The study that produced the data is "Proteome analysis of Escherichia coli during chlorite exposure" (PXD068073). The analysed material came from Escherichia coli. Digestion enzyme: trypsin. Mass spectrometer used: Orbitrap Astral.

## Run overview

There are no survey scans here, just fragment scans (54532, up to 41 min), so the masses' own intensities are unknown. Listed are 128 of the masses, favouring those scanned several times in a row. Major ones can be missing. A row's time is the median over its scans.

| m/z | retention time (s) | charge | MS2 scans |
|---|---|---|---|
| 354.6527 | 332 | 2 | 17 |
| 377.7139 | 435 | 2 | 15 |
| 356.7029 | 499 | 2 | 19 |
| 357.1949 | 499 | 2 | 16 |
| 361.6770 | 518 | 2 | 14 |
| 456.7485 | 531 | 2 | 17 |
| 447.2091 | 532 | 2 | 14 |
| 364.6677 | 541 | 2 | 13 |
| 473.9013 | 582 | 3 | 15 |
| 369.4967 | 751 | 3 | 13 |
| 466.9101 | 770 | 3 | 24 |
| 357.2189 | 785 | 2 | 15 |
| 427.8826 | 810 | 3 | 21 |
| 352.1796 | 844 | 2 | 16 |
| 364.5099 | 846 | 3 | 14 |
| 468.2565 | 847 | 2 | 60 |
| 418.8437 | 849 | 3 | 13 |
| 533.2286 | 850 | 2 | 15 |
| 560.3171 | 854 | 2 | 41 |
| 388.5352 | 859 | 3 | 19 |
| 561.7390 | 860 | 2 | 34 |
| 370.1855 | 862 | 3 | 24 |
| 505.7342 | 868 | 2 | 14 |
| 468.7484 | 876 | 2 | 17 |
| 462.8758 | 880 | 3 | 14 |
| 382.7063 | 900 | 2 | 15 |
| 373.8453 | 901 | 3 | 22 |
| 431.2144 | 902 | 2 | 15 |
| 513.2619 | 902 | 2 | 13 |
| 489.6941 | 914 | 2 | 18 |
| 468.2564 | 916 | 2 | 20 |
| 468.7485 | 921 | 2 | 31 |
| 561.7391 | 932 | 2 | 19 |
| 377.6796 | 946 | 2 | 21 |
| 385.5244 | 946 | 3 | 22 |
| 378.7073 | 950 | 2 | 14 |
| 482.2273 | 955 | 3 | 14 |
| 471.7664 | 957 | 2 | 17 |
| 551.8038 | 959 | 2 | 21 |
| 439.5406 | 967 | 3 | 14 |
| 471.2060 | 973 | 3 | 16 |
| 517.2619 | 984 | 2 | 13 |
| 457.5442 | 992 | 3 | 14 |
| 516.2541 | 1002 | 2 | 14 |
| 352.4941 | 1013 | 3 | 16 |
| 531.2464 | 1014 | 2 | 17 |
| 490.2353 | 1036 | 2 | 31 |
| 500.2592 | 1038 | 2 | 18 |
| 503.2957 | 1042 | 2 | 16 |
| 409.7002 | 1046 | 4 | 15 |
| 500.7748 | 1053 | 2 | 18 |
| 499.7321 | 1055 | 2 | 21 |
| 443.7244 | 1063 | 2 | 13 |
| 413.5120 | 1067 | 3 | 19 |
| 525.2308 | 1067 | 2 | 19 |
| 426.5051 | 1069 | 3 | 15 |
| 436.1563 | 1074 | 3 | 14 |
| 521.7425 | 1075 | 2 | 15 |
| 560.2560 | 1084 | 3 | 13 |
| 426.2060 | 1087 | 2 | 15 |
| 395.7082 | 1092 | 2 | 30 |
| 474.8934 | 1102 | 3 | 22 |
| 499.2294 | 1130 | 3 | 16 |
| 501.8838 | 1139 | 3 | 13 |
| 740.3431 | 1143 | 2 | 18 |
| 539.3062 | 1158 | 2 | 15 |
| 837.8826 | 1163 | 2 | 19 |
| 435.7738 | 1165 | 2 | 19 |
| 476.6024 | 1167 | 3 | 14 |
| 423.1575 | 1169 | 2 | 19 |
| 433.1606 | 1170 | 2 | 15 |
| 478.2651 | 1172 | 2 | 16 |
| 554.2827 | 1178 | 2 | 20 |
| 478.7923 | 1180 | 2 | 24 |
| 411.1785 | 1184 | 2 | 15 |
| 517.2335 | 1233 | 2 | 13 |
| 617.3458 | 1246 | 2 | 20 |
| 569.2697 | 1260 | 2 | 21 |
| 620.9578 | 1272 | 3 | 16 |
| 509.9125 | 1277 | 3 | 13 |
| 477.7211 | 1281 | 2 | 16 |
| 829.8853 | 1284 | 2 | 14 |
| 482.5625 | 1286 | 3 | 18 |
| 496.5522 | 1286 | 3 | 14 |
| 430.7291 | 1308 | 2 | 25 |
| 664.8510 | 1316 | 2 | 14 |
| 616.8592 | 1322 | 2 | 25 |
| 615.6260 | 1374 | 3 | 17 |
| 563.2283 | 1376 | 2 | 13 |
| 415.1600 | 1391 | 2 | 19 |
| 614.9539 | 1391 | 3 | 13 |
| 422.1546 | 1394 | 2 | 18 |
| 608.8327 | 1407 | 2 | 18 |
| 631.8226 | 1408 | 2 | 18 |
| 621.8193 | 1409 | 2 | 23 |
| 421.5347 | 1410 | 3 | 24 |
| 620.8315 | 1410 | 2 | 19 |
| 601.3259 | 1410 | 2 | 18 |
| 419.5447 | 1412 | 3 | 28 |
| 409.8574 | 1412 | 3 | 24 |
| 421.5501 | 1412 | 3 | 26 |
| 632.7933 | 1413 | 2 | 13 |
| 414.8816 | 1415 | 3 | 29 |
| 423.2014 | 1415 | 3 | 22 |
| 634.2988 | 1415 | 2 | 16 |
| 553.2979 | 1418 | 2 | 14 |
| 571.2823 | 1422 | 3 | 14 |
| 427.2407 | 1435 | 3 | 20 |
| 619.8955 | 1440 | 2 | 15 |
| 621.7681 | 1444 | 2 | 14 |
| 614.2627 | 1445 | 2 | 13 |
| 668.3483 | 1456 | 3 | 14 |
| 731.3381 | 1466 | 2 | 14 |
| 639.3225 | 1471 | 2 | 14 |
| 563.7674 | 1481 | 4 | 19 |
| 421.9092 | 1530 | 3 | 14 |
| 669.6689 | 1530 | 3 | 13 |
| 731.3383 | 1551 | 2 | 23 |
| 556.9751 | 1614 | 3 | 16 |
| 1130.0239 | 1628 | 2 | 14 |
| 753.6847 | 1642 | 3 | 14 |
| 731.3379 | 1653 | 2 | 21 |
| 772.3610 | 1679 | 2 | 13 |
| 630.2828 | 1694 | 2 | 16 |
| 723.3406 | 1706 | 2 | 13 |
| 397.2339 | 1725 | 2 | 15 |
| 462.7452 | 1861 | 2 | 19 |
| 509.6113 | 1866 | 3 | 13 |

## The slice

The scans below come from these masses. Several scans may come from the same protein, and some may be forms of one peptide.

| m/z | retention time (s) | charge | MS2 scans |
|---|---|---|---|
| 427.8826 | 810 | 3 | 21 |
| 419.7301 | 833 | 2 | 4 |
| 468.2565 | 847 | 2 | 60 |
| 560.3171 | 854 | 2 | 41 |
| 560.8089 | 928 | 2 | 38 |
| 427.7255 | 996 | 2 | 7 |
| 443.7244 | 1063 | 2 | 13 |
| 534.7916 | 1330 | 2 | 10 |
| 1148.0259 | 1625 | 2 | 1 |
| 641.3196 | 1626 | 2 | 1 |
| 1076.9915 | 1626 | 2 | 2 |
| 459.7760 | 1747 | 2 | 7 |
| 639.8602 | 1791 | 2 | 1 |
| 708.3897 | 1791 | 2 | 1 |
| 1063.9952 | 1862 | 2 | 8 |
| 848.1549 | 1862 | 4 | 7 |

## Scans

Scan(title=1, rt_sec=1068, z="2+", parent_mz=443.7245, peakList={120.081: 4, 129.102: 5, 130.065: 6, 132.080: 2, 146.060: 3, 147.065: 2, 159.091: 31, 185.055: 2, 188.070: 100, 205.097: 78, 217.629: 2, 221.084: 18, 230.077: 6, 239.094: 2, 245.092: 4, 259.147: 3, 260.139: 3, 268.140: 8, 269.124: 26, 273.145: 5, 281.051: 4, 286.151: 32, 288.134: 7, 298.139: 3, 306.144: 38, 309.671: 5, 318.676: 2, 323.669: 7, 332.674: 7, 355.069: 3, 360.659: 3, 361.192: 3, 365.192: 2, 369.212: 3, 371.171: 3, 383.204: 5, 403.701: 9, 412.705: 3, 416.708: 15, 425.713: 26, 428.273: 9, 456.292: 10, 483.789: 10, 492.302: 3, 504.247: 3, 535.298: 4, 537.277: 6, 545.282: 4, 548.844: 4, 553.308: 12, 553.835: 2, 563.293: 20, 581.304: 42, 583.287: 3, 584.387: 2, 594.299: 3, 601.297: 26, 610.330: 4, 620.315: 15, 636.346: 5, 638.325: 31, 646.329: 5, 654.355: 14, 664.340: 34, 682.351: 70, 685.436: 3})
Top hit: ERPPTTW (probable)
Protein: Protein-methionine-sulfoxide reductase catalytic subunit MsrP (msrP, P76342)
Fragment matches: imm W at 159.09, y1 at 205.10, b2-H2O at 268.14, b2-NH3 at 269.12, b2 at 286.15, y2-H2O at 288.13, y2 at 306.14, b6-H2O²⁺ at 332.67, b3-H2O at 365.19, b3 at 383.20, y4 at 504.25, a5 at 553.31, b5-H2O at 563.29, b5 at 581.30, y5-H2O at 583.29, y5 at 601.30, a6 at 654.36, b6-H2O at 664.34, b6 at 682.35

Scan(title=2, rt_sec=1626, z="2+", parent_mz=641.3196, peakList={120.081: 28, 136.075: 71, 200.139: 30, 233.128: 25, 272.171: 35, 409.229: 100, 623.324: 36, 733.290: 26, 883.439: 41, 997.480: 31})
Top hit: ANVNPYVDHPR (secure)
Protein: Protein-methionine-sulfoxide reductase catalytic subunit MsrP (msrP, P76342)
Fragment matches: imm Y at 136.08, y2 at 272.17, y3 at 409.23, y5 at 623.32, y7 at 883.44, y8 at 997.48

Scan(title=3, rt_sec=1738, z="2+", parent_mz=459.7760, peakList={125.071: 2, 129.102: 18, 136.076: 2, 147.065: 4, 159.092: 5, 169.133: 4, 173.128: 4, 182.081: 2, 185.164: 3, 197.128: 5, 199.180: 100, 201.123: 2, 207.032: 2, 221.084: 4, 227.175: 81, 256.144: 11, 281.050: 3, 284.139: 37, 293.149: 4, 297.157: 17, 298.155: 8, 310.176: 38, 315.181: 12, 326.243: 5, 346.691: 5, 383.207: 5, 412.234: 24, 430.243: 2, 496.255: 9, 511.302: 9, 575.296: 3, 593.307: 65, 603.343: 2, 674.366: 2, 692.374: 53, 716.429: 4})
Top hit: LIVPWKY (secure)
Protein: Protein-methionine-sulfoxide reductase catalytic subunit MsrP (msrP, P76342)
Fragment matches: imm Y at 136.08, imm W at 159.09, internal VP-CO at 169.13, y1 at 182.08, internal VP at 197.13, a2 at 199.18, b2 at 227.18, internal PW-CO at 256.14, internal PW at 284.14, y2-NH3 at 293.15, y4²⁺ at 297.16, y2 at 310.18, internal WK at 315.18, b3 at 326.24, y5²⁺ at 346.69, internal VPW at 383.21, internal PWK at 412.23, y3 at 496.26, internal VPWK at 511.30, y4-H2O at 575.30, y4 at 593.31, y5 at 692.37

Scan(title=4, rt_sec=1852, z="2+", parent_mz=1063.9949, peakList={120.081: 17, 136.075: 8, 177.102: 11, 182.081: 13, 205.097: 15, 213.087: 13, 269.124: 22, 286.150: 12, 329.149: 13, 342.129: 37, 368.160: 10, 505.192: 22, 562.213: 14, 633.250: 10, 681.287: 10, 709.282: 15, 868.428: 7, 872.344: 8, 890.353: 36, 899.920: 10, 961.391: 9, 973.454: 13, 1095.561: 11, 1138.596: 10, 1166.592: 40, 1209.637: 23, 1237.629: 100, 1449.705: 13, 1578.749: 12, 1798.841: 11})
Top hit: ERPPTTWNLAAPDEYGFY (secure)
Protein: Protein-methionine-sulfoxide reductase catalytic subunit MsrP (msrP, P76342)
Fragment matches: imm F at 120.08, imm Y at 136.08, internal GF-CO at 177.10, y1 at 182.08, internal GF at 205.10, internal PD at 213.09, b2-NH3 at 269.12, b2 at 286.15, y2 at 329.15, internal PDE at 342.13, y3-H2O at 368.16, internal PDEY at 505.19, internal PDEYG at 562.21, internal PDEYGF at 709.28, b7 at 868.43, y7-H2O at 872.34, y7 at 890.35, b16²⁺ at 899.92, y8 at 961.39, b17²⁺ at 973.45, b9 at 1095.56, a10 at 1138.60, b10 at 1166.59, a11 at 1209.64, b11 at 1237.63, b13 at 1449.71, b14 at 1578.75, b16 at 1798.84

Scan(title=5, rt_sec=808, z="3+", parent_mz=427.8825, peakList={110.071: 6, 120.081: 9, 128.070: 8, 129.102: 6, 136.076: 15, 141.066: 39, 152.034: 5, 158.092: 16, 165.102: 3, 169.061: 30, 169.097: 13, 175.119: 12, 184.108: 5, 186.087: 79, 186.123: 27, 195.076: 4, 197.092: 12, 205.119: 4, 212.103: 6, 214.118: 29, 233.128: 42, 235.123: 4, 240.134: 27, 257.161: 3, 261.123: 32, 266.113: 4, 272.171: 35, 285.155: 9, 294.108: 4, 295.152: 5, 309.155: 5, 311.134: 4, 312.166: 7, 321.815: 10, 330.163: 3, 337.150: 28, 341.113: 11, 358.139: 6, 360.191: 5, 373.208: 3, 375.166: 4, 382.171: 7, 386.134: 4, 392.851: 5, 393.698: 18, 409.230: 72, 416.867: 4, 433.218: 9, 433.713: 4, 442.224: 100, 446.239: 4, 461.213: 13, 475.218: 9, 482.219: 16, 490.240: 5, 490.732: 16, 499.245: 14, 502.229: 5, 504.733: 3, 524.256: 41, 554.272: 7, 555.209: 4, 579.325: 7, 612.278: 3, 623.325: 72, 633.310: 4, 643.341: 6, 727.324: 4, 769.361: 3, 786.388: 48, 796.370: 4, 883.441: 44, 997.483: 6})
The same neutral mass as scan 2, in a different charge state, but 14 min earlier. Recurring here: scan 2's y2, y3, y5, y7 and y8.
Top hit: ANVNPYVDHPR (secure)
Protein: Protein-methionine-sulfoxide reductase catalytic subunit MsrP (msrP, P76342)
Fragment matches: imm H at 110.07, imm Y at 136.08, a2 at 158.09, b2-NH3 at 169.06, y1 at 175.12, internal NP-CO at 184.11, b2 at 186.09, internal NV-CO at 186.12, y3²⁺ at 205.12, internal NP at 212.10, internal NV at 214.12, internal PY-CO at 233.13, a3 at 257.16, internal PY at 261.12, y2 at 272.17, b3 at 285.16, y5²⁺ at 312.17, internal PYV at 360.19, internal NPY at 375.17, b4-NH3 at 382.17, y6²⁺ at 393.70, y3 at 409.23, y7-H2O²⁺ at 433.22, y7-NH3²⁺ at 433.71, y7²⁺ at 442.22, internal PYVD at 475.22, y8-H2O²⁺ at 490.24, y8-NH3²⁺ at 490.73, y8²⁺ at 499.25, y4 at 524.26, internal PYVDH at 612.28, y5 at 623.33, y6-NH3 at 769.36, y6 at 786.39, y7 at 883.44, y8 at 997.48

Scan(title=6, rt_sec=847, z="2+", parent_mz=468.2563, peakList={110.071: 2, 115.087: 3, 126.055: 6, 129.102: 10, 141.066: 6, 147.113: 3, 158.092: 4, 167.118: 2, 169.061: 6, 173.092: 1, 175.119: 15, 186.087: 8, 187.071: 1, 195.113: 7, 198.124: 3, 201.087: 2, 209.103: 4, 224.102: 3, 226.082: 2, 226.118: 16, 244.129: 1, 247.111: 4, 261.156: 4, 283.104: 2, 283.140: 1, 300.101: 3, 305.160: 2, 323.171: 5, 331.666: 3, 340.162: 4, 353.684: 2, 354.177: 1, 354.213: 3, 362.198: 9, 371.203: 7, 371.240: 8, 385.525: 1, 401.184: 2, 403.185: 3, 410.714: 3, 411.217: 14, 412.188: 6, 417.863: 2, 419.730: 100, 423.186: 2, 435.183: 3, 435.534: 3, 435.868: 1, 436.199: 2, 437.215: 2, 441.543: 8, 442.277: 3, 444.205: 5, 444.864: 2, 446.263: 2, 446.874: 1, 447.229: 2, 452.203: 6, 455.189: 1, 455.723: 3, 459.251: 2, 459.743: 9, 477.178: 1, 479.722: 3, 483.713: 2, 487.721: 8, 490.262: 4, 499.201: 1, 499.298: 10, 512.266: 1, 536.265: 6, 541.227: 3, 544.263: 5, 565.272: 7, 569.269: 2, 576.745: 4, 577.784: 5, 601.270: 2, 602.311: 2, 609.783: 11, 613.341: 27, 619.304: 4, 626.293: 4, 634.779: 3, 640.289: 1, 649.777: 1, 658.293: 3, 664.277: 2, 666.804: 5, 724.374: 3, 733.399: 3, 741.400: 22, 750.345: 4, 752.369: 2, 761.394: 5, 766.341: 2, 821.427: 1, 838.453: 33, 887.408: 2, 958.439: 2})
Top hit: PPQNGAPVR (secure)
Protein: Protein-methionine-sulfoxide reductase catalytic subunit MsrP (msrP, P76342)
Fragment matches: y1-NH3 at 158.09, a2 at 167.12, y1 at 175.12, b2 at 195.11, internal PQ-CO at 198.12, internal PQ at 226.12, b3-H2O at 305.16, b3 at 323.17, internal PQN at 340.16, y3-NH3 at 354.21, y7²⁺ at 371.20, y3 at 371.24, y8-NH3²⁺ at 411.22, y8²⁺ at 419.73, b4 at 437.22, y4 at 442.28, precursor-H2O²⁺ at 459.25, precursor-NH3²⁺ at 459.74, y5 at 499.30, b6 at 565.27, y6 at 613.34, y7-NH3 at 724.37, a8 at 733.40, y7 at 741.40, b8 at 761.39, y8-NH3 at 821.43, y8 at 838.45

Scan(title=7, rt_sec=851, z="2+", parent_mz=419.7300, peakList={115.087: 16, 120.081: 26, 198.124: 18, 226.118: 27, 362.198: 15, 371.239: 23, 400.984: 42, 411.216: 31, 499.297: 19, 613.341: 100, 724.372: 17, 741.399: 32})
Compared with scan 6, the neutral mass is about 97.05 Da lighter. Shared peaks include that scan's y3, y5, y6 and y7. Moved by the same mass: that scan's b3 to 226.12 (b2 here).
Top hit: PQNGAPVR (secure)
Protein: Protein-methionine-sulfoxide reductase catalytic subunit MsrP (msrP, P76342)
Fragment matches: a2 at 198.12, b2 at 226.12, y3 at 371.24, precursor-NH3²⁺ at 411.22, y5 at 499.30, y6 at 613.34, y7-NH3 at 724.37, y7 at 741.40

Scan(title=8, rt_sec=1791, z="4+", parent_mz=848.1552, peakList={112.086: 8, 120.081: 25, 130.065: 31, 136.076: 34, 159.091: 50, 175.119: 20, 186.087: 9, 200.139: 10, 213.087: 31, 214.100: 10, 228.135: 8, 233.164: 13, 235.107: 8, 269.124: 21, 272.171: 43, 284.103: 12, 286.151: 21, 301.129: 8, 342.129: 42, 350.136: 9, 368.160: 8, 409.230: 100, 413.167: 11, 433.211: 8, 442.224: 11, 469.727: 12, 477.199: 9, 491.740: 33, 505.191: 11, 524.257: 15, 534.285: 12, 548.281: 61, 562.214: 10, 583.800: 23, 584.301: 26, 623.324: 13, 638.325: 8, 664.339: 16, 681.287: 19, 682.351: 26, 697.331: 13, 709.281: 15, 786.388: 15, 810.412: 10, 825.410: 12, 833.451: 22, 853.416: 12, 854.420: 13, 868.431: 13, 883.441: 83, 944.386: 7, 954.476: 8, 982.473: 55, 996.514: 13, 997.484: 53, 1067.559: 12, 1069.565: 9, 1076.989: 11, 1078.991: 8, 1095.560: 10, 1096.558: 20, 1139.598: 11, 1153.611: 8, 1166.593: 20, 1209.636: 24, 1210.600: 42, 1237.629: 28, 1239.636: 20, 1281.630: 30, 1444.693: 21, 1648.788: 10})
Against scan 4, this peptide measures about 1262.62 Da heavier. The peaks in common include that scan's b2, b7, b9, b10 and b11. Shifted by that mass: that scan's y1 to 1444.69 (y12 here).
Top hit: ERPPTTWNLAAPDEYGFYANVNPYVDHPR (secure)
Protein: Protein-methionine-sulfoxide reductase catalytic subunit MsrP (msrP, P76342)
Fragment matches: imm R-NH3 at 112.09, imm F at 120.08, imm Y at 136.08, imm W at 159.09, y1 at 175.12, internal AN at 186.09, internal NL-CO at 200.14, internal PD at 213.09, internal NL at 228.14, internal YA at 235.11, b2-NH3 at 269.12, y2 at 272.17, b2 at 286.15, internal WN at 301.13, internal PDE at 342.13, internal EYG at 350.14, internal YGF at 368.16, y3 at 409.23, internal APDE at 413.17, y7²⁺ at 442.22, b8²⁺ at 491.74, internal PDEY at 505.19, y4 at 524.26, b9²⁺ at 548.28, internal PDEYG at 562.21, b10²⁺ at 583.80, b10²⁺ M+1 at 584.30, y5 at 623.32, b6-H2O at 664.34, b6 at 682.35, internal PPTTWN at 697.33, internal PDEYGF at 709.28, y6 at 786.39, b7 at 868.43, y7 at 883.44, a8 at 954.48, b8 at 982.47, y8 at 997.48, a9 at 1067.56, y18²⁺ at 1076.99, b9 at 1095.56, y9 at 1096.56, b10 at 1166.59, a11 at 1209.64, y10 at 1210.60, b11 at 1237.63, y11 at 1281.63, y12 at 1444.69, y14 at 1648.79

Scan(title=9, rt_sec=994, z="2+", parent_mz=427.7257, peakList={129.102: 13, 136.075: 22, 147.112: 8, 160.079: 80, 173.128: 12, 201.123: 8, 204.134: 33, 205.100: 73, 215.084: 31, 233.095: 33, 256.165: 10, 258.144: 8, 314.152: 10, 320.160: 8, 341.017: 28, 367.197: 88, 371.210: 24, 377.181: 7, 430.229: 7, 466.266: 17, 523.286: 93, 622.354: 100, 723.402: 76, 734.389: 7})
Top hit: MTVGVYGK (secure)
Protein: Protein-methionine-sulfoxide reductase catalytic subunit MsrP (msrP, P76342)
Fragment matches: y1-H2O at 129.10, imm Y at 136.08, y1 at 147.11, internal TV-CO at 173.13, internal TV at 201.12, y2 at 204.13, a2 at 205.10, b2-H2O at 215.08, b2 at 233.10, internal VGV at 256.17, internal TVG at 258.14, b3-H2O at 314.15, internal GVY at 320.16, y3 at 367.20, internal GVYG at 377.18, y4 at 466.27, y5 at 523.29, y6 at 622.35, y7 at 723.40

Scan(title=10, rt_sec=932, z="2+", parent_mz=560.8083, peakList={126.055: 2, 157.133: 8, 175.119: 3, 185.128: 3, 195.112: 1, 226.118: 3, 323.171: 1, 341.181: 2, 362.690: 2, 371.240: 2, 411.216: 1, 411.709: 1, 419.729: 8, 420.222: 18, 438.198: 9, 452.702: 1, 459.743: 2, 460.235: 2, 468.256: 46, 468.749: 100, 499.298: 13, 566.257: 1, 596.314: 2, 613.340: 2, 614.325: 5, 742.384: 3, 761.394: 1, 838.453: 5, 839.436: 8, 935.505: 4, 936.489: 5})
Against scan 6, this peptide measures about 185.10 Da heavier. The peaks in common include that scan's y1, y3 and y5.
Top hit: ALPPQN[+0.9840]GAPVR (probable); ALPPQ[+0.9840]NGAPVR (outside chance)
Same sequence; the site is what is uncertain.
Protein: Protein-methionine-sulfoxide reductase catalytic subunit MsrP (msrP, P76342)
Fragment matches under the best match: a2 at 157.13, y1 at 175.12, b2 at 185.13, internal PP at 195.11, internal PQ at 226.12, internal PPQ at 323.17, y3 at 371.24, y8-NH3²⁺ at 411.71, y8²⁺ at 420.22, internal PPQN[+0.9840] at 438.20, y9-NH3²⁺ at 460.24, y9²⁺ at 468.75, y5 at 499.30, internal PPQN[+0.9840]GA at 566.26, y6 at 614.33, y7 at 742.38, y8 at 839.44, y9 at 936.49

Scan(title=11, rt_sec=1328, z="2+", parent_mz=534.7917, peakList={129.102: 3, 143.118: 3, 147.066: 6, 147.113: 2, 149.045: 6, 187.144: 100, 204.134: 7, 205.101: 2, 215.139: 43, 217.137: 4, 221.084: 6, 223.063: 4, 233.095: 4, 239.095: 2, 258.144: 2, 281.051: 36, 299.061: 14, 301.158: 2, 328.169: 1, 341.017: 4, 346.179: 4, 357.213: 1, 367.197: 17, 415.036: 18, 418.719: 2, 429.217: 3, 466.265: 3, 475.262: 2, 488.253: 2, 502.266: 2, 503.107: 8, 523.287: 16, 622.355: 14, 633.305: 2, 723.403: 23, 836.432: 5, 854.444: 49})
Compared with scan 9, the neutral mass is about 214.13 Da heavier. Recurring here: that scan's y1, y2, y3, y4, y5, y6 and y7.
Top hit: TLMTVGVYGK (secure)
Protein: Protein-methionine-sulfoxide reductase catalytic subunit MsrP (msrP, P76342)
Fragment matches: y1-H2O at 129.10, y1 at 147.11, a2 at 187.14, y2 at 204.13, internal MT-CO at 205.10, b2 at 215.14, internal MT at 233.10, internal TVG at 258.14, b3-H2O at 328.17, b3 at 346.18, internal TVGV at 357.21, y3 at 367.20, y8-H2O²⁺ at 418.72, b4-H2O at 429.22, y4 at 466.27, y9-H2O²⁺ at 475.26, y5 at 523.29, y6 at 622.36, y7 at 723.40, y8-H2O at 836.43, y8 at 854.44

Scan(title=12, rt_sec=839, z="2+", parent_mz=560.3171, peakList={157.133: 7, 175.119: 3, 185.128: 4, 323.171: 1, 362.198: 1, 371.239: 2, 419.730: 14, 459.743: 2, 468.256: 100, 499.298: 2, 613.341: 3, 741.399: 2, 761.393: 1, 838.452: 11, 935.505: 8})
Against scan 10, the neutral mass is about 0.98 Da lighter. Shared peaks include that scan's b2, y1, y3 and y5. Moved by the same mass, divided by the ion's charge: that scan's y6 to 613.34, y7 to 741.40, y8 to 838.45, y8²⁺ to 419.73, y9 to 935.51.
Top hit: ALPPQNGAPVR (secure)
Protein: Protein-methionine-sulfoxide reductase catalytic subunit MsrP (msrP, P76342)
Fragment matches: a2 at 157.13, y1 at 175.12, b2 at 185.13, internal PPQ at 323.17, y3 at 371.24, y8²⁺ at 419.73, y9-NH3²⁺ at 459.74, y9²⁺ at 468.26, y5 at 499.30, y6 at 613.34, y7 at 741.40, y8 at 838.45, y9 at 935.51

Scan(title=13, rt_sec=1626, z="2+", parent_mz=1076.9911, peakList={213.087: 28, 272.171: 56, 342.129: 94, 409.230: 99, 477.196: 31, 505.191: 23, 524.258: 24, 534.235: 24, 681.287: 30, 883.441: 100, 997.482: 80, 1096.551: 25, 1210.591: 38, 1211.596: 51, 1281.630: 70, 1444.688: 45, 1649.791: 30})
Against scan 5, this peptide measures about 871.34 Da heavier. Recurring here: scan 5's y2, y3, y4, y7 and y8.
Top hit: PDEYGFYANVNPYVDHPR (secure)
Protein: Protein-methionine-sulfoxide reductase catalytic subunit MsrP (msrP, P76342)
Fragment matches: b2 at 213.09, y2 at 272.17, b3 at 342.13, y3 at 409.23, a4 at 477.20, b4 at 505.19, y4 at 524.26, y7 at 883.44, y8 at 997.48, y9 at 1096.55, y10 at 1210.59, y10 M+1 at 1211.60, y11 at 1281.63, y12 at 1444.69

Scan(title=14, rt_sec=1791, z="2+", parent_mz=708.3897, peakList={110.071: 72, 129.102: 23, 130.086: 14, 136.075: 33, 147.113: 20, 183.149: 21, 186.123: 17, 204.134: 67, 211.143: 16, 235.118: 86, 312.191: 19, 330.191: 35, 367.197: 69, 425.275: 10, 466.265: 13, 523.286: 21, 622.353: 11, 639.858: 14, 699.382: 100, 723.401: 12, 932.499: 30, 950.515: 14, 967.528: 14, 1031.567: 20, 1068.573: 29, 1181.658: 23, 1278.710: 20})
Against scan 11, this peptide measures about 347.20 Da heavier. Shared peaks include scan 11's y1, y2, y3, y4, y5, y6 and y7.
Top hit: HPLTLMTVGVYGK (secure)
Protein: Protein-methionine-sulfoxide reductase catalytic subunit MsrP (msrP, P76342)
Fragment matches: imm H at 110.07, y1-H2O at 129.10, y1-NH3 at 130.09, imm Y at 136.08, y1 at 147.11, internal PL-CO at 183.15, y2-H2O at 186.12, y2 at 204.13, internal PL at 211.14, b2 at 235.12, internal PLT at 312.19, b3-H2O at 330.19, y3 at 367.20, internal PLTL at 425.28, y4 at 466.27, y5 at 523.29, y6 at 622.35, y12²⁺ at 639.86, precursor-H2O²⁺ at 699.38, y7 at 723.40, b9-H2O at 932.50, b9 at 950.52, y9 at 967.53, b10-H2O at 1031.57, y10 at 1068.57, y11 at 1181.66, y12 at 1278.71

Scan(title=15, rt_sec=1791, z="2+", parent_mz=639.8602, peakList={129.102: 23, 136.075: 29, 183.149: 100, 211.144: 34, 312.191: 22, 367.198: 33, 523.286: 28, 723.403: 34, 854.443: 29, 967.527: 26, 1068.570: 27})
Compared with scan 14, the neutral mass is about 137.06 Da lighter. Recurring here: scan 14's y3, y5, y7, y9 and y10.
Top hit: PLTLMTVGVYGK (secure)
Protein: Protein-methionine-sulfoxide reductase catalytic subunit MsrP (msrP, P76342)
Fragment matches: y1-H2O at 129.10, imm Y at 136.08, a2 at 183.15, b2 at 211.14, b3 at 312.19, y3 at 367.20, y5 at 523.29, y7 at 723.40, y8 at 854.44, y9 at 967.53, y10 at 1068.57

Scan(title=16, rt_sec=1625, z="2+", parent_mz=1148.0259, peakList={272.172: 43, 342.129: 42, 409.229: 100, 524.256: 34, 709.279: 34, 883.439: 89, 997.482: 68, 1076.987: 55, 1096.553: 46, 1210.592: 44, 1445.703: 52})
Compared with scan 13, the neutral mass is about 142.07 Da heavier. The peaks in common include scan 13's y2, y3, y4, y7, y8, y9 and y10.
Top hit: AAPDEYGFYANVNPYVDHPR (probable)
Protein: Protein-methionine-sulfoxide reductase catalytic subunit MsrP (msrP, P76342)
Fragment matches: y2 at 272.17, internal PDE at 342.13, y3 at 409.23, y4 at 524.26, internal PDEYGF at 709.28, y7 at 883.44, y8 at 997.48, y18²⁺ at 1076.99, y9 at 1096.55, y10 at 1210.59

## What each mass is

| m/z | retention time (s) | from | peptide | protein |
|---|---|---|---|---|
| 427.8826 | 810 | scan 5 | ANVNPYVDHPR | msrP |
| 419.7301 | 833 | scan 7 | PQNGAPVR | msrP |
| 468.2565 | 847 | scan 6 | PPQNGAPVR | msrP |
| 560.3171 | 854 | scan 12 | ALPPQNGAPVR | msrP |
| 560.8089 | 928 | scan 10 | ALPPQN[+0.9840]GAPVR (site uncertain) | msrP |
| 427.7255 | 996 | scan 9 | MTVGVYGK | msrP |
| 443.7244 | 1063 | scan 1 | ERPPTTW | msrP |
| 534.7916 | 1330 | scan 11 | TLMTVGVYGK | msrP |
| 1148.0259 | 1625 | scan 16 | AAPDEYGFYANVNPYVDHPR | msrP |
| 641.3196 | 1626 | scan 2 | ANVNPYVDHPR | msrP |
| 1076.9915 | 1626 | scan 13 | PDEYGFYANVNPYVDHPR | msrP |
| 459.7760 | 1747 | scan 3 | LIVPWKY | msrP |
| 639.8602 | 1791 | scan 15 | PLTLMTVGVYGK | msrP |
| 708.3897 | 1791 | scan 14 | HPLTLMTVGVYGK | msrP |
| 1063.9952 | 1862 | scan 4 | ERPPTTWNLAAPDEYGFY | msrP |
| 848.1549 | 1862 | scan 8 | ERPPTTWNLAAPDEYGFYANVNPYVDHPR | msrP |

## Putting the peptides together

- Scans 1, 2, 3, 4, 5, 6, 7, 8, 9, 10, 11, 12, 13, 14, 15 and 16: 14 peptides of Protein-methionine-sulfoxide reductase catalytic subunit MsrP (msrP, P76342). These scans cover residues 215-245 and 261-289 of its 334 residues.